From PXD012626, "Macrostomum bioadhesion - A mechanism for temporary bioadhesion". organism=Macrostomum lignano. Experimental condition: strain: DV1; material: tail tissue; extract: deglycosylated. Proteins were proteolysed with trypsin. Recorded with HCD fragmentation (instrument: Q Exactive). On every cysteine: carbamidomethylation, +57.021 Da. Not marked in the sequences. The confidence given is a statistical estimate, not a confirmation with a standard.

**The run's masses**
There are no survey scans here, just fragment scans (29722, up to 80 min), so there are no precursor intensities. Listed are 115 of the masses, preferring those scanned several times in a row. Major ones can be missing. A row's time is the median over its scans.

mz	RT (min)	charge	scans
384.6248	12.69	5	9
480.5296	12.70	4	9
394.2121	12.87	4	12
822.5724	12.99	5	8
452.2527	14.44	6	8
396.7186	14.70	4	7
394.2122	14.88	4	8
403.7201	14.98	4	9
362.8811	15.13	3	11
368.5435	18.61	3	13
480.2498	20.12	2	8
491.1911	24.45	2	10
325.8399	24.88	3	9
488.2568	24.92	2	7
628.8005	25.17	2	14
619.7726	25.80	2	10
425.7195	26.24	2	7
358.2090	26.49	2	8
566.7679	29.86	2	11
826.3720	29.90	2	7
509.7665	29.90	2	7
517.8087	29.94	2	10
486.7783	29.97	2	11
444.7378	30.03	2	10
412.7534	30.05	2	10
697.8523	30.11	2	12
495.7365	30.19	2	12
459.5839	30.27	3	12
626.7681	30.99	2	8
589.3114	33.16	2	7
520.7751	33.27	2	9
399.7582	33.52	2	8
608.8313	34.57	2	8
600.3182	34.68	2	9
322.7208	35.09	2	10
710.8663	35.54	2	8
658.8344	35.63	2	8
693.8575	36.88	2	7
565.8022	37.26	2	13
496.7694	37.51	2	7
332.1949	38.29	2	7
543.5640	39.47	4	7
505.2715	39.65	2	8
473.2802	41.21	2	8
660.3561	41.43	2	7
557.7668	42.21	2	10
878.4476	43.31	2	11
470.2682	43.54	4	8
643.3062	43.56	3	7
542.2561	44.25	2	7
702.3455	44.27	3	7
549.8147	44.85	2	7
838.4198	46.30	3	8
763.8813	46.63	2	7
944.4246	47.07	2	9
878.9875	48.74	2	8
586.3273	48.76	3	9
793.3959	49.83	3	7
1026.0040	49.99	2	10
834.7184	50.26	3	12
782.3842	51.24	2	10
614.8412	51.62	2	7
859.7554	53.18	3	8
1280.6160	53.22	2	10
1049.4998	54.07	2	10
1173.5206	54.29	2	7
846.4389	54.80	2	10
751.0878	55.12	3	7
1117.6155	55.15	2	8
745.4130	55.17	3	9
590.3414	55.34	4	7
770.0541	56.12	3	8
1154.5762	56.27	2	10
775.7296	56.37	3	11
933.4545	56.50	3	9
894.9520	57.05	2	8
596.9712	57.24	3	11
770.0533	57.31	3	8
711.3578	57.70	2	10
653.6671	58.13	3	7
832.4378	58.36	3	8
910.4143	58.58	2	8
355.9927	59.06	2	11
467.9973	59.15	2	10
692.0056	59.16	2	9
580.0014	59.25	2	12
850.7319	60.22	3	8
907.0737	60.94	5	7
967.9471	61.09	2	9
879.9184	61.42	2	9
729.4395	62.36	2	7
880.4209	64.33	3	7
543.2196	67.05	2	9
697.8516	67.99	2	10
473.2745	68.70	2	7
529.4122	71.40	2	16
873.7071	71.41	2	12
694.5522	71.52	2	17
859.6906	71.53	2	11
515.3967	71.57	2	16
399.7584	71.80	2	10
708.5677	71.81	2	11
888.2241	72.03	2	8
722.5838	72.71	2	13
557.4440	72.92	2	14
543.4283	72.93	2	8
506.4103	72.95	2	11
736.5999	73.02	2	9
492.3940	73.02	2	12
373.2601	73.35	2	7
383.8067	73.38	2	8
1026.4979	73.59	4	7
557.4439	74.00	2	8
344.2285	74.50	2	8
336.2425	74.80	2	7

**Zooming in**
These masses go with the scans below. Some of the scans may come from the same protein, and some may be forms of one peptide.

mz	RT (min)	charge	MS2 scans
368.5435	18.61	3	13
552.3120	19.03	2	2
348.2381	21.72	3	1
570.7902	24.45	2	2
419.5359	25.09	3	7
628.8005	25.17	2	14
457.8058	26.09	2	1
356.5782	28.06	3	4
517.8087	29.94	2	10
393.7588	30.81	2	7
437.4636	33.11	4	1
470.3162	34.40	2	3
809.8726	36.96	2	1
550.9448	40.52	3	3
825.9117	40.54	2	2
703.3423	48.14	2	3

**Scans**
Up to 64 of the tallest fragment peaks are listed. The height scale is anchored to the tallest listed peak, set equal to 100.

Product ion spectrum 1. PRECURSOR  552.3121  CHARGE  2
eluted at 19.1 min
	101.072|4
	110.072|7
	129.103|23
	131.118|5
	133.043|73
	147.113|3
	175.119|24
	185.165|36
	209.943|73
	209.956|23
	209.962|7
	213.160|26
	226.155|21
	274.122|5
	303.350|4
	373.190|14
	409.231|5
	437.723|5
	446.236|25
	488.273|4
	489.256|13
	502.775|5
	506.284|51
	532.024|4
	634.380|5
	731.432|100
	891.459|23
Proposed peptide: VLCPKPPHR
ID confidence: confident
Also possible: none found
Source protein: VWFA domain-containing protein (A0A1I8JFZ9)
Matched peaks:
731.432 y(6)
133.043 imm C(cam)
506.284 y(4)
185.165 a(2)
213.160 b(2)
446.236 y(7)++
175.119 y(1)
891.459 y(7)
226.155 internal PK
373.190 b(3)
489.256 y(4)-NH3
110.072 imm H
634.380 y(5)
409.231 y(3)
274.122 internal LC
502.775 y(8)++
437.723 y(7)-NH3++
488.273 y(4)-H2O

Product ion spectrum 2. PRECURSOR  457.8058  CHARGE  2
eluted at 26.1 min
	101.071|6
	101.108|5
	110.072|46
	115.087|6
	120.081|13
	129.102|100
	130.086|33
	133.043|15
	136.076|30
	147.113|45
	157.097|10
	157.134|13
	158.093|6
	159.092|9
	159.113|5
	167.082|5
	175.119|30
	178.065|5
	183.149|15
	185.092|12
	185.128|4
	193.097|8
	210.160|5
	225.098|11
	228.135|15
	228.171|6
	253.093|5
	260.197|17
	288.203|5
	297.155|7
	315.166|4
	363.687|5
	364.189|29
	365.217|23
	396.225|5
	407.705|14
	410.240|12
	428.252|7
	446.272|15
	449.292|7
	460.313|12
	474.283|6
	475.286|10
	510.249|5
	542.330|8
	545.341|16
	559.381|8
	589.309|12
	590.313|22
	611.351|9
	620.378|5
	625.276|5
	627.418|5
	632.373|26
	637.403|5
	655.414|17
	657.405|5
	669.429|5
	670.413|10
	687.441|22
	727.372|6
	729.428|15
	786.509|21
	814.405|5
Proposed peptide: KVQVSIIK
ID confidence: confident
Also possible: none found
Source protein: VWFA domain-containing protein (A0A1I8JFZ9)
Matched peaks:
129.102 y(1)-H2O
147.113 y(1)
130.086 y(1)-NH3
687.441 y(6)
786.509 y(7)
260.197 y(2)
655.414 b(6)
460.313 y(4)
670.413 y(6)-NH3
559.381 y(5)
542.330 b(5)
449.292 parent-NH3++
428.252 internal QVSI
297.155 internal QVS-H2O
228.171 b(2)
101.071 imm Q
637.403 b(6)-H2O
627.418 a(6)
210.160 b(2)-H2O
101.108 a(1)
669.429 y(6)-H2O
315.166 internal QVS

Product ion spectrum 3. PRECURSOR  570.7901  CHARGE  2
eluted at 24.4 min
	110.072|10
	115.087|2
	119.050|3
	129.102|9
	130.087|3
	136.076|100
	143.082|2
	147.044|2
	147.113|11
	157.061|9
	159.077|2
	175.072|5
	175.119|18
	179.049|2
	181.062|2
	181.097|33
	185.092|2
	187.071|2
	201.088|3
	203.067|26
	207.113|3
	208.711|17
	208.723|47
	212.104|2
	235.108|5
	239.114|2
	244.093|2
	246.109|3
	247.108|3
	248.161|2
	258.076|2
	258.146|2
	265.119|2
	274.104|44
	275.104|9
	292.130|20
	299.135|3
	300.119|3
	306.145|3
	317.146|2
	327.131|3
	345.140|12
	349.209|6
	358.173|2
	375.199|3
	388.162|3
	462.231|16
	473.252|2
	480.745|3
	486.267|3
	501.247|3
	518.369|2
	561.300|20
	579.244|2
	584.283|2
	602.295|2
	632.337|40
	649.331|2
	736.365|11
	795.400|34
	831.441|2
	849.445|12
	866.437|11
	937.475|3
Proposed peptide: YQLSYHTTK
ID confidence: confident
Also possible: none found
Source protein: VWFA domain-containing protein (A0A1I8JFZ9)
Matched peaks:
136.076 imm Y
292.130 b(2)
849.445 y(7)
147.113 y(1)
736.365 y(6)
110.072 imm H
129.102 y(1)-H2O
275.104 b(2)-NH3
349.209 y(3)
486.267 y(4)
501.247 internal LSYH
130.087 y(1)-NH3
388.162 internal SYH
480.745 y(8)-NH3++
248.161 y(2)
649.331 y(5)
831.441 y(7)-H2O
Probably co-isolated: SDAAYAVSAER, 2+, precursor 570.27. Ions: y(1) 175.119, b(2) 203.067, b(3) 274.104, b(4) 345.140, y(3) 375.199, y(4) 462.231, y(5) 561.300, b(6) 579.244, y(6) 632.337, y(7) 795.400, y(8) 866.437, y(9) 937.475

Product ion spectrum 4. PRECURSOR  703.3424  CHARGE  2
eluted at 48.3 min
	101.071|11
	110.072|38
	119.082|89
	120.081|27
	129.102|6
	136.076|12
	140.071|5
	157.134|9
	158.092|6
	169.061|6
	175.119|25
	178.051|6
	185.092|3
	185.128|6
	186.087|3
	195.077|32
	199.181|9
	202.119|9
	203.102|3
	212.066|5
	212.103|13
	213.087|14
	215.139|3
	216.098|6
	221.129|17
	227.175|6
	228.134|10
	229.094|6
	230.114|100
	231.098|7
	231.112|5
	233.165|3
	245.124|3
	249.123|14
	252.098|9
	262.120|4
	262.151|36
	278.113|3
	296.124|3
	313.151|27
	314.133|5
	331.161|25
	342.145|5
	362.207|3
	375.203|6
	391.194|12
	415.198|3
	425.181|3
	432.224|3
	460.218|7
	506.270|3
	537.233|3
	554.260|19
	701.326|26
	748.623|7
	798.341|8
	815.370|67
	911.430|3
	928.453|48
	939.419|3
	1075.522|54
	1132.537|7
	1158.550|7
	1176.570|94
Proposed peptide: TQTFLNFYESR
ID confidence: confident
Also possible: none found
Source protein: VWFA domain-containing protein (A0A1I8JFZ9)
Matched peaks:
230.114 b(2)
1176.570 y(9)
815.370 y(6)
1075.522 y(8)
928.453 y(7)
262.151 y(2)
120.081 imm F
313.151 b(3)-H2O
701.326 y(5)
331.161 b(3)
175.119 y(1)
554.260 y(4)
221.129 internal TF-CO
249.123 internal TF
213.087 b(2)-NH3
212.103 b(2)-H2O
136.076 imm Y
391.194 y(3)
101.071 imm Q
228.134 internal LN
202.119 a(2)
798.341 y(6)-NH3
1158.550 y(9)-H2O
460.218 b(4)-H2O
158.092 y(1)-NH3
375.203 internal FLN
231.112 internal TF-H2O
314.133 b(3)-NH3
262.120 internal NF
425.181 internal NFY
245.124 y(2)-NH3
911.430 y(7)-NH3
537.233 y(4)-NH3
362.207 internal TFL

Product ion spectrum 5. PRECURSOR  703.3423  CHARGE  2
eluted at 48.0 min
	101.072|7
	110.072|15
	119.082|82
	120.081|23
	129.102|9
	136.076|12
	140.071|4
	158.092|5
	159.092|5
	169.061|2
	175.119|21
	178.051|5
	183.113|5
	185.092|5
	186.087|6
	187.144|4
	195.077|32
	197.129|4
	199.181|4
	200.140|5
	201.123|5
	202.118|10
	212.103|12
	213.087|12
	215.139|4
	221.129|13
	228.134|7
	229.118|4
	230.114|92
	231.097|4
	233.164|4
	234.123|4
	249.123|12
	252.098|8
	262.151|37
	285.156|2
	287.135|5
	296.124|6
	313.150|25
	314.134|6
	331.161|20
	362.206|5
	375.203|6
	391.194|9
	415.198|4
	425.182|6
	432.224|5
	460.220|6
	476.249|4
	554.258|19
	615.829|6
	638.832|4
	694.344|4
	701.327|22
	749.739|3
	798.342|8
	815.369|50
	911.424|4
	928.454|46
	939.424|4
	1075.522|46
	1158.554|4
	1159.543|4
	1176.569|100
Same precursor as scan 4 and at about the same time. Recurring here: scan 4's y(2), y(3), y(4), y(5), y(6), y(7), y(8) and y(9).
Proposed peptide: TQTFLNFYESR
ID confidence: confident
Also possible: none found
Source protein: VWFA domain-containing protein (A0A1I8JFZ9)
Matched peaks:
1176.569 y(9)
230.114 b(2)
815.369 y(6)
928.454 y(7)
1075.522 y(8)
262.151 y(2)
313.150 b(3)-H2O
120.081 imm F
701.327 y(5)
175.119 y(1)
331.161 b(3)
554.258 y(4)
221.129 internal TF-CO
212.103 b(2)-H2O
213.087 b(2)-NH3
136.076 imm Y
249.123 internal TF
202.118 a(2)
391.194 y(3)
798.342 y(6)-NH3
228.134 internal LN
101.072 imm Q
425.182 internal NFY
375.203 internal FLN
460.220 b(4)-H2O
314.134 b(3)-NH3
200.140 internal LN-CO
158.092 y(1)-NH3
362.206 internal TFL
1158.554 y(9)-H2O
911.424 y(7)-NH3
1159.543 y(9)-NH3
476.249 internal TFLN

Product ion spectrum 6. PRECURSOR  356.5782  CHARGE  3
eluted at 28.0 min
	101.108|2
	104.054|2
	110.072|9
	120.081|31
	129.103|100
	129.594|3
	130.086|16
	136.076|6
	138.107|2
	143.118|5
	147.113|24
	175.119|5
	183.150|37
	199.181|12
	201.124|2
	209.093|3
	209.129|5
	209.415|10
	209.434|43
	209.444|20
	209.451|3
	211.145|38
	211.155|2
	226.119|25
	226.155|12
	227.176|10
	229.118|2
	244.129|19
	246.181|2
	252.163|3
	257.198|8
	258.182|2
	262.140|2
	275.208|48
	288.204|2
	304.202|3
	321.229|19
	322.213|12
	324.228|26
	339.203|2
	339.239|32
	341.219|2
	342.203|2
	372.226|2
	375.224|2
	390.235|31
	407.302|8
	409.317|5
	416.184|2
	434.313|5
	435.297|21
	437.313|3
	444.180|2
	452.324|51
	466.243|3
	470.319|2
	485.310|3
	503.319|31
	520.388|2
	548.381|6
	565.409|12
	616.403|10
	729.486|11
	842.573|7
Proposed peptide: KPLLLLDKK
ID confidence: confident
Also possible: none found
Source protein: VWFA domain-containing protein (A0A1I8JFZ9)
Matched peaks:
129.103 y(1)-H2O
452.324 b(4)
275.208 y(2)
211.145 internal PL
183.150 internal PL-CO
339.239 b(3)
503.319 y(4)
390.235 y(3)
324.228 internal PLL
147.113 y(1)
435.297 b(4)-NH3
244.129 internal DK
321.229 b(3)-H2O
130.086 y(1)-NH3
199.181 internal LL-CO
226.155 b(2)
322.213 b(3)-NH3
565.409 b(5)
729.486 y(6)
227.176 internal LL
616.403 y(5)
257.198 y(2)-H2O
842.573 y(7)
548.381 b(5)-NH3
434.313 b(4)-H2O
209.129 b(2)-NH3
129.594 y(2)-NH3++
252.163 y(4)++
485.310 y(4)-H2O
437.313 internal PLLL
101.108 a(1)
258.182 y(2)-NH3
342.203 internal LLD
372.226 y(3)-H2O
229.118 internal LD
138.107 y(2)++
470.319 y(8)++
201.124 internal LD-CO

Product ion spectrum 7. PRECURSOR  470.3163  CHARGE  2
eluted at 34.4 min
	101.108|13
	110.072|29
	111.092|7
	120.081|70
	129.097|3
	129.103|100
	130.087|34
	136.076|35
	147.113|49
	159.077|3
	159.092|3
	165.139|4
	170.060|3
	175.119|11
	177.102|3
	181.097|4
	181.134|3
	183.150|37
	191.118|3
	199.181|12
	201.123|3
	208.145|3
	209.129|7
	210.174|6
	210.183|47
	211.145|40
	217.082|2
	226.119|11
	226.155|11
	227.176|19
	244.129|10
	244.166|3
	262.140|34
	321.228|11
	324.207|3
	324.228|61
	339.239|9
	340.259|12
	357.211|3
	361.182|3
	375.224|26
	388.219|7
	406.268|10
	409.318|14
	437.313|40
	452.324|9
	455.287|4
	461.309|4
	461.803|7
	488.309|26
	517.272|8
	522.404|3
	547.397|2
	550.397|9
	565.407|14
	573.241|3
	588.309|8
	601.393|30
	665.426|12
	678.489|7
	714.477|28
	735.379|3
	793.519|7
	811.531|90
Compared with scan 6, the neutral mass is about 128.09 Da lighter. The peaks in common include that scan's b(2), b(3), b(4), b(5) and y(1). Moved by the same mass: scan 6's y(3) to 262.140 (y(2) here), y(4) to 375.224 (y(3) here), y(5) to 488.309 (y(4) here), y(6) to 601.393 (y(5) here), y(7) to 714.477 (y(6) here).
Proposed peptide: KPLLLLDK
ID confidence: confident
Also possible: none found
Source protein: VWFA domain-containing protein (A0A1I8JFZ9)
Matched peaks:
129.103 y(1)-H2O
811.531 y(7)
324.228 internal PLL
147.113 y(1)
437.313 internal PLLL
211.145 internal PL
183.150 internal PL-CO
130.087 y(1)-NH3
262.140 y(2)
601.393 y(5)
714.477 y(6)
488.309 y(4)
375.224 y(3)
227.176 internal LL
565.407 b(5)
101.108 a(1)
665.426 internal PLLLLD
340.259 internal LLL
199.181 internal LL-CO
321.228 b(3)-H2O
226.155 b(2)
406.268 y(7)++
244.129 y(2)-H2O
452.324 b(4)
550.397 internal PLLLL
339.239 b(3)
793.519 b(7)
461.803 parent-NH3++
209.129 b(2)-NH3
678.489 b(6)
461.309 parent-H2O++
455.287 internal LLLD
208.145 b(2)-H2O
357.211 y(3)-H2O
547.397 b(5)-H2O

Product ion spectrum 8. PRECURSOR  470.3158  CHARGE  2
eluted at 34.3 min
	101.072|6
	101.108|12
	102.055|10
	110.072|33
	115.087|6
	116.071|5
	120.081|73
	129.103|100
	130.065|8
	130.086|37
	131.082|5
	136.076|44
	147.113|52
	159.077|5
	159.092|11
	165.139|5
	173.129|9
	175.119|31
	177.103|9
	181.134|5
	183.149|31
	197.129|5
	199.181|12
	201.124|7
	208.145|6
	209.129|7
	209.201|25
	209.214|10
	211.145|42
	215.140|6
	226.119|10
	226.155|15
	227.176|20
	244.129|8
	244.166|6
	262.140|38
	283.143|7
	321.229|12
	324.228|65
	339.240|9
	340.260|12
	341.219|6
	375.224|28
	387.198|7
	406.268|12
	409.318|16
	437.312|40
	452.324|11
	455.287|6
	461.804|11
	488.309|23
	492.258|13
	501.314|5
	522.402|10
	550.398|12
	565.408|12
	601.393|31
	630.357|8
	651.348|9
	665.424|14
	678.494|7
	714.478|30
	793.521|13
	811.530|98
The same precursor as scan 7 and at about the same time. Recurring here: that scan's y(1), y(2), y(3), y(4), y(5), y(6), y(7) and y(7)++.
Proposed peptide: KPLLLLDK
ID confidence: confident
Also possible: none found
Source protein: VWFA domain-containing protein (A0A1I8JFZ9)
Matched peaks:
129.103 y(1)-H2O
811.530 y(7)
324.228 internal PLL
147.113 y(1)
437.312 internal PLLL
262.140 y(2)
130.086 y(1)-NH3
601.393 y(5)
714.478 y(6)
375.224 y(3)
488.309 y(4)
226.155 b(2)
665.424 internal PLLLLD
793.521 b(7)
565.408 b(5)
101.108 a(1)
321.229 b(3)-H2O
550.398 internal PLLLL
406.268 y(7)++
340.260 internal LLL
461.804 parent-NH3++
452.324 b(4)
339.240 b(3)
244.129 y(2)-H2O
678.494 b(6)
209.129 b(2)-NH3
455.287 internal LLLD
208.145 b(2)-H2O

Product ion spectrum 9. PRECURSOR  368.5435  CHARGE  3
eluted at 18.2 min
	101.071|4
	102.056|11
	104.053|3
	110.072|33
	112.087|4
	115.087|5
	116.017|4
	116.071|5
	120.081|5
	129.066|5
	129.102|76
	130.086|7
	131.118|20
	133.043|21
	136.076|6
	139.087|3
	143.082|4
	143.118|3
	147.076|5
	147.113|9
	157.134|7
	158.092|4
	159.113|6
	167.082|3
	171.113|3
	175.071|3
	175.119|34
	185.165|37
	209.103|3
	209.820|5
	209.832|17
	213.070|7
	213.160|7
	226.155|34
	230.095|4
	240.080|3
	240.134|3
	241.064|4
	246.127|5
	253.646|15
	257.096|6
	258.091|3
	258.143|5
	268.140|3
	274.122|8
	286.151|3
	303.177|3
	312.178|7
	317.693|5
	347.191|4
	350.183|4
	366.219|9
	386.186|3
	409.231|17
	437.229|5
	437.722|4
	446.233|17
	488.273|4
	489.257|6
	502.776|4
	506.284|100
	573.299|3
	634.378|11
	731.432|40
The same neutral mass as scan 1, in a different charge state. The peaks in common include scan 1's b(2), y(1), y(3), y(4), y(5), y(6), y(7)++ and y(8)++.
Proposed peptide: VLCPKPPHR
ID confidence: confident
Also possible: none found
Source protein: VWFA domain-containing protein (A0A1I8JFZ9)
Matched peaks:
506.284 y(4)
731.432 y(6)
185.165 a(2)
175.119 y(1)
226.155 internal PK
110.072 imm H
133.043 imm C(cam)
446.233 y(7)++
409.231 y(3)
253.646 y(4)++
634.378 y(5)
366.219 y(6)++
274.122 internal LC
312.178 y(2)
213.160 b(2)
489.257 y(4)-NH3
317.693 y(5)++
246.127 internal LC-CO
230.095 internal CP-CO
158.092 y(1)-NH3
488.273 y(4)-H2O
437.722 y(7)-NH3++
502.776 y(8)++
112.087 imm R-NH3
386.186 internal CPK
258.091 internal CP

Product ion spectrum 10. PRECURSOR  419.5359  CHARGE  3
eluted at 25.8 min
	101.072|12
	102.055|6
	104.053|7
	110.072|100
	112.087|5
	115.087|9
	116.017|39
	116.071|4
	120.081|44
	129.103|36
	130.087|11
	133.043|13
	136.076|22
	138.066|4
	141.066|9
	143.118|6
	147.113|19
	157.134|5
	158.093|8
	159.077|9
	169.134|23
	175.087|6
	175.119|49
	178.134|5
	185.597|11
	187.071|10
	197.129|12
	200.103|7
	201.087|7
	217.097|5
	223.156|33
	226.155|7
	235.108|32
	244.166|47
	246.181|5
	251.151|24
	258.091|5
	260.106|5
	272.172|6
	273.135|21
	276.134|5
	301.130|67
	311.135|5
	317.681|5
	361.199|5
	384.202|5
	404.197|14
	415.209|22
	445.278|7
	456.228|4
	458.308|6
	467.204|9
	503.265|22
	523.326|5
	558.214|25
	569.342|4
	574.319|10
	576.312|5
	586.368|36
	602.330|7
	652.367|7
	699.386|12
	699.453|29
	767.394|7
Proposed peptide: HYPCPVVCPK
ID confidence: confident
Also possible: none found
Source protein: VWFA domain-containing protein (A0A1I8JFZ9)
Matched peaks:
110.072 imm H
301.130 b(2)
244.166 y(2)
129.103 y(1)-H2O
558.214 b(4)
503.265 y(4)
136.076 imm Y
273.135 a(2)
147.113 y(1)
404.197 y(3)
133.043 imm C(cam)
699.386 y(6)
130.087 y(1)-NH3
226.155 y(2)-H2O
602.330 y(5)
456.228 internal CPVV

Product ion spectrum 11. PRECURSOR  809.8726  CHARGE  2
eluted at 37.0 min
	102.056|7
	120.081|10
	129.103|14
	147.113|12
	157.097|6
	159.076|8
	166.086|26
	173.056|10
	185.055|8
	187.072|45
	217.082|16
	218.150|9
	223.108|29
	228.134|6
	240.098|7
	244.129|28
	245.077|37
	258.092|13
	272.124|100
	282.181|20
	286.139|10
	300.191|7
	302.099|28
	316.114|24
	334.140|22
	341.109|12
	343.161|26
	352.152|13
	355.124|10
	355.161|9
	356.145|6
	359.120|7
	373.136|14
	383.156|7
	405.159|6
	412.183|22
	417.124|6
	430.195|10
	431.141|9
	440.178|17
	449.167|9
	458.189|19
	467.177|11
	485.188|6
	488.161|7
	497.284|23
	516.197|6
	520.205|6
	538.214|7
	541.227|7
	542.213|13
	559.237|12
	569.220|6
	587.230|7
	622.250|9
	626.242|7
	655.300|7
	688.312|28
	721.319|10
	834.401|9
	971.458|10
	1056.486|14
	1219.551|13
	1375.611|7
Proposed peptide: SGVPCFHIVCDEAK
ID confidence: probable
Also possible: none found
Source protein: VWFA domain-containing protein (A0A1I8JFZ9)
Matched peaks:
688.312 y(11)++
244.129 b(3)
129.103 y(1)-H2O
147.113 y(1)
120.081 imm F
971.458 y(8)
721.319 y(6)
834.401 y(7)
622.250 y(5)
218.150 y(2)
1375.611 y(11)
102.056 imm E
Probably co-isolated: VSLVYGQMNEPPGAR, 2+, precursor 809.41. Ions: b(3) 300.191, y(5) 497.284, y(10) 1056.486, y(11) 1219.551

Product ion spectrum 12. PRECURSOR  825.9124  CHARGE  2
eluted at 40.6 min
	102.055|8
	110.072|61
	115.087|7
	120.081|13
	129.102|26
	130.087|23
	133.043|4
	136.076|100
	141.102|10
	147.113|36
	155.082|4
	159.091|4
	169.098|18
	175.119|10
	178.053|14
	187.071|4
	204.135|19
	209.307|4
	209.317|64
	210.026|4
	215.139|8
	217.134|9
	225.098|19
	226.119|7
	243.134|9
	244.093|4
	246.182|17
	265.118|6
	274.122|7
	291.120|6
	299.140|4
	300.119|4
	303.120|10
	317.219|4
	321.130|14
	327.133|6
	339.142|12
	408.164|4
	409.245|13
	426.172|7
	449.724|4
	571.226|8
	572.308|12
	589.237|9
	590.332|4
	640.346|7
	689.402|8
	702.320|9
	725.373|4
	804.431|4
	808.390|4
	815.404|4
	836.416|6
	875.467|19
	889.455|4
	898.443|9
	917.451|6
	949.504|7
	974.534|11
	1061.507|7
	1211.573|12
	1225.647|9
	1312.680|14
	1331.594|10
Proposed peptide: NSHSYIITYYYVK
ID confidence: confident
Also possible: none found
Source protein: VWFA domain-containing protein (A0A1I8JFZ9)
Matched peaks:
136.076 imm Y
110.072 imm H
147.113 y(1)
129.102 y(1)-H2O
130.087 y(1)-NH3
225.098 internal SH
246.182 y(2)
1312.680 y(10)
321.130 b(3)-H2O
409.245 y(3)
572.308 y(4)
339.142 b(3)
1225.647 y(9)
898.443 b(8)-H2O
589.237 b(5)
702.320 b(6)
571.226 b(5)-H2O
215.139 internal IT
426.172 b(4)
949.504 y(7)
1061.507 b(9)-H2O
265.118 internal TY
327.133 internal YY
836.416 y(6)
725.373 y(11)++
408.164 b(4)-H2O
449.724 b(8)-H2O++
815.404 b(7)
299.140 internal YY-CO

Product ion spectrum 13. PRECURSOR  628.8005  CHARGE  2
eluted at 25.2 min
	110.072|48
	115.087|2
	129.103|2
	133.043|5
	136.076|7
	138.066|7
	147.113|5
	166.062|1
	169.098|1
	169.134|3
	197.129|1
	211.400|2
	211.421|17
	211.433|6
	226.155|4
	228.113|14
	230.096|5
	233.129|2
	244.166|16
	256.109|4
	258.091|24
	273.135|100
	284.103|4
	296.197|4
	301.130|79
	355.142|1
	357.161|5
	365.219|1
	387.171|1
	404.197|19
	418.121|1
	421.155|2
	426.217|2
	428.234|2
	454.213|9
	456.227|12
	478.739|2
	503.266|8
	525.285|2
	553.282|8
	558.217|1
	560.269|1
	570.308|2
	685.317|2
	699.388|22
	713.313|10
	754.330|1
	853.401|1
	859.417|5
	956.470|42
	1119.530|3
The same neutral mass as scan 10, in a different charge state. The peaks in common include that scan's b(2), b(4), y(1), y(2), y(3), y(4) and y(6).
Proposed peptide: HYPCPVVCPK
ID confidence: confident
Also possible: none found
Source protein: VWFA domain-containing protein (A0A1I8JFZ9)
Matched peaks:
273.135 a(2)
301.130 b(2)
110.072 imm H
956.470 y(8)
258.091 internal PC
699.388 y(6)
404.197 y(3)
244.166 y(2)
456.227 internal CPVV
713.313 internal PCPVVC
454.213 internal PCPV
553.282 internal PCPVV
503.266 y(4)
136.076 imm Y
859.417 y(7)
147.113 y(1)
230.096 internal PC-CO
133.043 imm C(cam)
357.161 internal CPV
226.155 y(2)-H2O
296.197 internal PVV
169.134 internal PV-CO
1119.530 y(9)
129.103 y(1)-H2O
421.155 internal YPC
478.739 y(8)++
387.171 y(3)-NH3
754.330 b(6)
355.142 internal PCP
560.269 y(9)++
197.129 internal PV
853.401 b(7)
558.217 b(4)

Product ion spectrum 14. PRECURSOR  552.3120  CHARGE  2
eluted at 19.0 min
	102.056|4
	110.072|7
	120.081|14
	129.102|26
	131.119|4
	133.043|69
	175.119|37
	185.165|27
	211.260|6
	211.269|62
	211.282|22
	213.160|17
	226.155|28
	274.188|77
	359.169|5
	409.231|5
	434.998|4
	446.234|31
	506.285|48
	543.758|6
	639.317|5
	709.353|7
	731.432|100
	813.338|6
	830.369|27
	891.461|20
The same precursor as scan 1 and at about the same time. Shared peaks include scan 1's b(2), y(1), y(3), y(4), y(6), y(7) and y(7)++.
Proposed peptide: VLCPKPPHR
ID confidence: confident
Also possible: none found
Source protein: VWFA domain-containing protein (A0A1I8JFZ9)
Matched peaks:
731.432 y(6)
133.043 imm C(cam)
506.285 y(4)
175.119 y(1)
446.234 y(7)++
226.155 internal PK
185.165 a(2)
891.461 y(7)
213.160 b(2)
110.072 imm H
409.231 y(3)

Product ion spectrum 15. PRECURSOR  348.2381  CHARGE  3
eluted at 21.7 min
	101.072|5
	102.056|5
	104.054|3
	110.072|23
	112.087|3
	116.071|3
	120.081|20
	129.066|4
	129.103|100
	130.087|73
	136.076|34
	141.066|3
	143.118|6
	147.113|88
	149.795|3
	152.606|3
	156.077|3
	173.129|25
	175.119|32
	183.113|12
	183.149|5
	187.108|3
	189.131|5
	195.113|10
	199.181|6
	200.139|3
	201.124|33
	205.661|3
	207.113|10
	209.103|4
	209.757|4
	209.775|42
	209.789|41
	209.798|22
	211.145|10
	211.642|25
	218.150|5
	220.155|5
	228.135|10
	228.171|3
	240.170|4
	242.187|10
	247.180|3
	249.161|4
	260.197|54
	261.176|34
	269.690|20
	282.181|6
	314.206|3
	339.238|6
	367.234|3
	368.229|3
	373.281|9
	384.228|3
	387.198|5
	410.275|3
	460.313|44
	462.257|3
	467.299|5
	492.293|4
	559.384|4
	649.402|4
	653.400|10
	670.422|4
Against scan 2, this peptide measures about 128.10 Da heavier. Shared peaks include that scan's y(1), y(2), y(4) and y(5). Shifted by that mass: scan 2's b(5) to 670.422 (b(6) here).
Proposed peptide: KKVQVSIIK
ID confidence: confident
Also possible: none found
Source protein: VWFA domain-containing protein (A0A1I8JFZ9)
Matched peaks:
129.103 b(2)++
147.113 y(1)
130.087 y(1)-NH3
260.197 y(2)
460.313 y(4)
201.124 internal SI
173.129 internal SI-CO
183.113 internal SI-H2O
653.400 b(6)-NH3
228.135 internal VQ
242.187 y(2)-H2O
373.281 y(3)
339.238 b(3)-NH3
467.299 b(4)-NH3
101.072 imm Q
240.170 b(2)-NH3
670.422 b(6)
559.384 y(5)
200.139 internal VQ-CO
314.206 internal SII
228.171 internal KV
187.108 internal VS

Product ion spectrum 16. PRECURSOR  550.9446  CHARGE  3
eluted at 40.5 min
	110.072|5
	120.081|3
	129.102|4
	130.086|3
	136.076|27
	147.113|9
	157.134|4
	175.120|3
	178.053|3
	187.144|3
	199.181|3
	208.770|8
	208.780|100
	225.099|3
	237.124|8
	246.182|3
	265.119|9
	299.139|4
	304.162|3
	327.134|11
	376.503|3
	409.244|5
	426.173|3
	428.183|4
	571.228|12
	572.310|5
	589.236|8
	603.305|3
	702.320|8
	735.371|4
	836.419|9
The same neutral mass as scan 12, at another charge and at about the same time. Recurring here: that scan's b(4), b(5), b(6), y(1), y(2), y(3), y(4) and y(6).
Proposed peptide: NSHSYIITYYYVK
ID confidence: confident
Also possible: none found
Source protein: VWFA domain-containing protein (A0A1I8JFZ9)
Matched peaks:
136.076 imm Y
571.228 b(5)-H2O
836.419 y(6)
147.113 y(1)
589.236 b(5)
702.320 b(6)
110.072 imm H
572.310 y(4)
409.244 y(3)
129.102 y(1)-H2O
428.183 internal TYY
735.371 y(5)
130.086 y(1)-NH3
426.173 b(4)
246.182 y(2)

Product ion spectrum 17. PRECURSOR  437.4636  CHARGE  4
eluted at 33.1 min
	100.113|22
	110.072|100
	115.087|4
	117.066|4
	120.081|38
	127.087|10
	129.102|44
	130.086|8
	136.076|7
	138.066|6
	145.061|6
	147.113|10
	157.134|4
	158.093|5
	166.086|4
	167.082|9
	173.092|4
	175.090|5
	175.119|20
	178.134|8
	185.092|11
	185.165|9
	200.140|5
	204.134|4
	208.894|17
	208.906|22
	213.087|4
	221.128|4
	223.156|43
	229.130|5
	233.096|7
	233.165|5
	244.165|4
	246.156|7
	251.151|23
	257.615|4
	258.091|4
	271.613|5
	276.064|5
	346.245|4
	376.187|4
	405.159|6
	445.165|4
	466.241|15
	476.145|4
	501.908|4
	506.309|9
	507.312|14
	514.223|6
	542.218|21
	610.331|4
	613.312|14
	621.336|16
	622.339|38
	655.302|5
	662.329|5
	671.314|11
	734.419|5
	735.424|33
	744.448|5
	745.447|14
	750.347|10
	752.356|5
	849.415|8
Relative to scan 11, this peptide measures about 128.09 Da heavier. Shared peaks include that scan's y(1). Shifted by that mass, divided by the ion's charge: that scan's y(2) to 346.245 (y(3) here), y(5) to 750.347 (y(6) here), y(6) to 849.415 (y(7) here), y(11)++ to 752.356 (y(12)++ here).
Proposed peptide: SGVPCFHIVCDEAKK
ID confidence: probable
Also possible: none found
Source protein: VWFA domain-containing protein (A0A1I8JFZ9)
Matched peaks:
110.072 imm H
129.102 y(1)-H2O
120.081 imm F
542.218 internal PCFH
147.113 y(1)
750.347 y(6)
130.086 y(1)-NH3
849.415 y(7)
145.061 b(2)
405.159 internal PCF
655.302 internal PCFHI
752.356 y(12)++
501.908 y(12)+++
346.245 y(3)
476.145 internal CDEA
445.165 internal CFH
117.066 a(2)

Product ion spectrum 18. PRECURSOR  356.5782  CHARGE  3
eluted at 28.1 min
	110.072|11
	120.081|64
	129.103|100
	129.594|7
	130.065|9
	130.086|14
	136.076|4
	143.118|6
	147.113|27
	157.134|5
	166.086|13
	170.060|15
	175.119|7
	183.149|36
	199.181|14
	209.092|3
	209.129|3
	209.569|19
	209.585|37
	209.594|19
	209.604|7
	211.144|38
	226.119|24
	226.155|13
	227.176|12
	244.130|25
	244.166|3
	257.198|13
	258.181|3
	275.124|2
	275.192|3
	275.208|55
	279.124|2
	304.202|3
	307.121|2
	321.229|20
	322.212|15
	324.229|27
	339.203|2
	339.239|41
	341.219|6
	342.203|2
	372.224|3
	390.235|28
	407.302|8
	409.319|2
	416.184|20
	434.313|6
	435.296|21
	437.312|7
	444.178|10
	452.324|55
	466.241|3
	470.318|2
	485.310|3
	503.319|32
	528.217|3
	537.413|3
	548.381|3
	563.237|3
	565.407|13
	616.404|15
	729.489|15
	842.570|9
The same precursor as scan 6 and at about the same time. Shared peaks include scan 6's y(1), y(2), y(3), y(4), y(5), y(6), y(7) and y(8)++.
Proposed peptide: KPLLLLDKK
ID confidence: confident
Also possible: none found
Source protein: VWFA domain-containing protein (A0A1I8JFZ9)
Matched peaks:
129.103 y(1)-H2O
275.208 y(2)
452.324 b(4)
339.239 b(3)
211.144 internal PL
183.149 internal PL-CO
503.319 y(4)
390.235 y(3)
324.229 internal PLL
147.113 y(1)
244.130 internal DK
435.296 b(4)-NH3
321.229 b(3)-H2O
616.404 y(5)
322.212 b(3)-NH3
729.489 y(6)
199.181 internal LL-CO
130.086 y(1)-NH3
226.155 b(2)
257.198 y(2)-H2O
565.407 b(5)
227.176 internal LL
842.570 y(7)
129.594 y(2)-NH3++
437.312 internal PLLL
434.313 b(4)-H2O
548.381 b(5)-NH3
258.181 y(2)-NH3
485.310 y(4)-H2O
537.413 a(5)
209.129 b(2)-NH3
372.224 y(3)-H2O
342.203 internal LLD
470.318 y(8)++

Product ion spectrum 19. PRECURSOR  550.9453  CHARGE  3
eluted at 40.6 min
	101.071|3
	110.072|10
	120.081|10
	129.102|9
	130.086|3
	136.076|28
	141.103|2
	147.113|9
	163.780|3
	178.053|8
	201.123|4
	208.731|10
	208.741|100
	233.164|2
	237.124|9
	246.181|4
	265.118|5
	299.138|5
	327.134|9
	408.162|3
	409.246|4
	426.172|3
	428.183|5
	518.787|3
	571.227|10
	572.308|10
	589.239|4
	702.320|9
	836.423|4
Same precursor as scan 16 and at about the same time. Shared peaks include scan 16's b(4), b(5), b(6), y(1), y(2), y(3), y(4) and y(6).
Proposed peptide: NSHSYIITYYYVK
ID confidence: confident
Also possible: none found
Source protein: VWFA domain-containing protein (A0A1I8JFZ9)
Matched peaks:
136.076 imm Y
110.072 imm H
571.227 b(5)-H2O
572.308 y(4)
702.320 b(6)
147.113 y(1)
129.102 y(1)-H2O
428.183 internal TYY
246.181 y(2)
589.239 b(5)
409.246 y(3)
836.423 y(6)
426.172 b(4)
130.086 y(1)-NH3
408.162 b(4)-H2O

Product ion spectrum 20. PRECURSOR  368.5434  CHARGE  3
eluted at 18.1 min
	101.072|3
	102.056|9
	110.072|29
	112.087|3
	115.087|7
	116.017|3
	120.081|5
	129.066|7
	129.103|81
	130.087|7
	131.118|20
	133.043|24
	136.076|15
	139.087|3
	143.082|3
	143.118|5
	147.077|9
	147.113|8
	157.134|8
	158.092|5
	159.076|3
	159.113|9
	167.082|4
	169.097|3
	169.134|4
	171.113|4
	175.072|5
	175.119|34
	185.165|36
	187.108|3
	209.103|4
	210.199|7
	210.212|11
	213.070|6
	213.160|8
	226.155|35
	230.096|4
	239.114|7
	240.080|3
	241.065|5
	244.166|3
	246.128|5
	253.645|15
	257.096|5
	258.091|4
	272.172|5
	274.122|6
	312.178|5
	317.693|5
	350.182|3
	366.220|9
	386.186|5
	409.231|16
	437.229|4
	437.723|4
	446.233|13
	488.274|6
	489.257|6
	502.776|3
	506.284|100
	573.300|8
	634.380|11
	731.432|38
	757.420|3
The same precursor as scan 9 and at about the same time. Shared peaks include scan 9's y(4), y(4)++, y(5), y(5)++, y(6), y(6)++, y(7)++ and y(8)++.
Proposed peptide: VLCPKPPHR
ID confidence: confident
Also possible: none found
Source protein: VWFA domain-containing protein (A0A1I8JFZ9)
Matched peaks:
506.284 y(4)
731.432 y(6)
185.165 a(2)
226.155 internal PK
175.119 y(1)
110.072 imm H
133.043 imm C(cam)
409.231 y(3)
253.645 y(4)++
446.233 y(7)++
634.380 y(5)
366.220 y(6)++
213.160 b(2)
274.122 internal LC
489.257 y(4)-NH3
488.274 y(4)-H2O
386.186 internal CPK
317.693 y(5)++
246.128 internal LC-CO
312.178 y(2)
158.092 y(1)-NH3
230.096 internal CP-CO
437.723 y(7)-NH3++
258.091 internal CP
112.087 imm R-NH3
502.776 y(8)++

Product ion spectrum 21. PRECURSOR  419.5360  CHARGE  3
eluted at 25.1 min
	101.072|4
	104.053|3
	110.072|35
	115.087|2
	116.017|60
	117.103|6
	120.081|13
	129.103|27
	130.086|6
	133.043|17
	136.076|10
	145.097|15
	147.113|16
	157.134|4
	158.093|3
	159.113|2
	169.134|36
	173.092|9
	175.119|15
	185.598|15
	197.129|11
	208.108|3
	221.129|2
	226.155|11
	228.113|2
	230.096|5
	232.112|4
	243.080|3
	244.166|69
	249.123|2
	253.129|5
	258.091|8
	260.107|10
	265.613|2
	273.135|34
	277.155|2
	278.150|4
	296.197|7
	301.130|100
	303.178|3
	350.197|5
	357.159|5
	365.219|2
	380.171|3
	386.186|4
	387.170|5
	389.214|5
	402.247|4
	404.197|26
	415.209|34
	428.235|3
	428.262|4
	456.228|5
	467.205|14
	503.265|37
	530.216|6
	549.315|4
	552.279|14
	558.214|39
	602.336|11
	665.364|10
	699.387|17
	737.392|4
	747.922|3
Same neutral mass as scan 13, at another charge and at about the same time. Recurring here: that scan's b(2), b(4), y(1), y(2), y(3), y(4) and y(6).
Proposed peptide: HYPCPVVCPK
ID confidence: confident
Also possible: none found
Source protein: VWFA domain-containing protein (A0A1I8JFZ9)
Matched peaks:
301.130 b(2)
244.166 y(2)
558.214 b(4)
503.265 y(4)
169.134 internal PV-CO
110.072 imm H
273.135 a(2)
129.103 y(1)-H2O
404.197 y(3)
699.387 y(6)
133.043 imm C(cam)
147.113 y(1)
226.155 y(2)-H2O
602.336 y(5)
197.129 internal PV
136.076 imm Y
260.107 internal VC
258.091 internal PC
296.197 internal PVV
530.216 a(4)
130.086 y(1)-NH3
456.228 internal CPVV
230.096 internal PC-CO
350.197 y(6)++
357.159 internal CPV
387.170 y(3)-NH3
386.186 y(3)-H2O
232.112 internal VC-CO
380.171 b(3)-H2O

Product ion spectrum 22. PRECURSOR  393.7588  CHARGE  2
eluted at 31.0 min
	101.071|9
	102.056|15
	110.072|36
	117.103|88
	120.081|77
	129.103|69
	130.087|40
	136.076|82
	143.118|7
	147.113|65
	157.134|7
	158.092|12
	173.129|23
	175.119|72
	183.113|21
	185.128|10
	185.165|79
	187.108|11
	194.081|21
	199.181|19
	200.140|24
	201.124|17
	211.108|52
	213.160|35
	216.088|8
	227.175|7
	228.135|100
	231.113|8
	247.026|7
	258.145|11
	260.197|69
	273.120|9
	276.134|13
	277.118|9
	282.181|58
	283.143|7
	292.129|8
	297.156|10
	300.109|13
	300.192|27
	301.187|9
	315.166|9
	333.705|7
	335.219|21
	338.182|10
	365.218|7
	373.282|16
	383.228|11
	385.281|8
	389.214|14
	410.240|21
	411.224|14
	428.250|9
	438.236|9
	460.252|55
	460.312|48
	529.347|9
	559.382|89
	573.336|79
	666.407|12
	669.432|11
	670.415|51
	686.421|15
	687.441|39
Compared with scan 2, this peptide measures about 128.09 Da lighter. Recurring here: that scan's y(1), y(2), y(4), y(5) and y(6).
Proposed peptide: VQVSIIK
ID confidence: confident
Also possible: none found
Source protein: VWFA domain-containing protein (A0A1I8JFZ9)
Matched peaks:
228.135 b(2)
559.382 y(5)
260.197 y(2)
129.103 y(1)-H2O
147.113 y(1)
282.181 internal VSI-H2O
211.108 b(2)-NH3
670.415 y(6)-NH3
460.312 y(4)
130.087 y(1)-NH3
687.441 y(6)
300.192 internal VSI
200.140 a(2)
335.219 y(6)-H2O++
373.282 y(3)
669.432 y(6)-H2O
297.156 internal QVS-H2O
315.166 internal QVS
101.071 imm Q
428.250 internal QVSI

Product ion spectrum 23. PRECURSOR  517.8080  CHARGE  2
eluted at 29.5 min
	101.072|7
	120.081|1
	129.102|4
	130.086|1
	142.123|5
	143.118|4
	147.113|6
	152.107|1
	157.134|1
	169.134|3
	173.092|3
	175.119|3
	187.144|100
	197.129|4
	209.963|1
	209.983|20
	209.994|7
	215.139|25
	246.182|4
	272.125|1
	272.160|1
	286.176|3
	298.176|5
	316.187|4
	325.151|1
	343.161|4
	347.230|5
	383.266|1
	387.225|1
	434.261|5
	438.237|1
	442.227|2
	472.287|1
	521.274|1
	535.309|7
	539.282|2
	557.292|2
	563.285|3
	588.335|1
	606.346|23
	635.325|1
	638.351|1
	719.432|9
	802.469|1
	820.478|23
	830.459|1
Proposed peptide: TLTIATSTVK
ID confidence: confident
Also possible: none found
Source protein: VWFA domain-containing protein (A0A1I8JFZ9)
Matched peaks:
187.144 a(2)
215.139 b(2)
820.478 y(8)
606.346 y(6)
719.432 y(7)
535.309 y(5)
147.113 y(1)
434.261 y(4)
347.230 y(3)
298.176 b(3)-H2O
197.129 b(2)-H2O
129.102 y(1)-H2O
246.182 y(2)
316.187 b(3)
286.176 internal TIA
173.092 internal AT
130.086 y(1)-NH3
387.225 internal TIAT
802.469 y(8)-H2O
588.335 y(6)-H2O

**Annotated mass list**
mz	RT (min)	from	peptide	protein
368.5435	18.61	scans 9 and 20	VLCPKPPHR	VWFA domain-containing protein (A0A1I8JFZ9)
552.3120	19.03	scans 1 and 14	VLCPKPPHR	VWFA domain-containing protein (A0A1I8JFZ9)
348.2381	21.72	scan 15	KKVQVSIIK	VWFA domain-containing protein (A0A1I8JFZ9)
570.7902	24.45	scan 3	YQLSYHTTK	VWFA domain-containing protein (A0A1I8JFZ9)
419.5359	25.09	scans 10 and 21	HYPCPVVCPK	VWFA domain-containing protein (A0A1I8JFZ9)
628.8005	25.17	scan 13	HYPCPVVCPK	VWFA domain-containing protein (A0A1I8JFZ9)
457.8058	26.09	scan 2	KVQVSIIK	VWFA domain-containing protein (A0A1I8JFZ9)
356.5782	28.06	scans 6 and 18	KPLLLLDKK	VWFA domain-containing protein (A0A1I8JFZ9)
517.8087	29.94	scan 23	TLTIATSTVK	VWFA domain-containing protein (A0A1I8JFZ9)
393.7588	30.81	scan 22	VQVSIIK	VWFA domain-containing protein (A0A1I8JFZ9)
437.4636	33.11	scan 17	SGVPCFHIVCDEAKK	VWFA domain-containing protein (A0A1I8JFZ9)
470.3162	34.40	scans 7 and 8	KPLLLLDK	VWFA domain-containing protein (A0A1I8JFZ9)
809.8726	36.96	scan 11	SGVPCFHIVCDEAK	VWFA domain-containing protein (A0A1I8JFZ9)
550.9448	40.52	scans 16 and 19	NSHSYIITYYYVK	VWFA domain-containing protein (A0A1I8JFZ9)
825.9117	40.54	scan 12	NSHSYIITYYYVK	VWFA domain-containing protein (A0A1I8JFZ9)
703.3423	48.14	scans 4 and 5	TQTFLNFYESR	VWFA domain-containing protein (A0A1I8JFZ9)

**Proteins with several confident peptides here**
- Scans 1, 2, 3, 4, 5, 6, 7, 8, 9, 10, 11, 12, 13, 14, 15, 16, 17, 18, 19, 20, 21, 22 and 23: 13 peptides of VWFA domain-containing protein (A0A1I8JFZ9). These scans cover residues 1077-1091, 1126-1135, 1153-1162, 1183-1191, 1206-1218, 1257-1265, 1321-1331, 1342-1350 and 1356-1364 of its 5061 residues.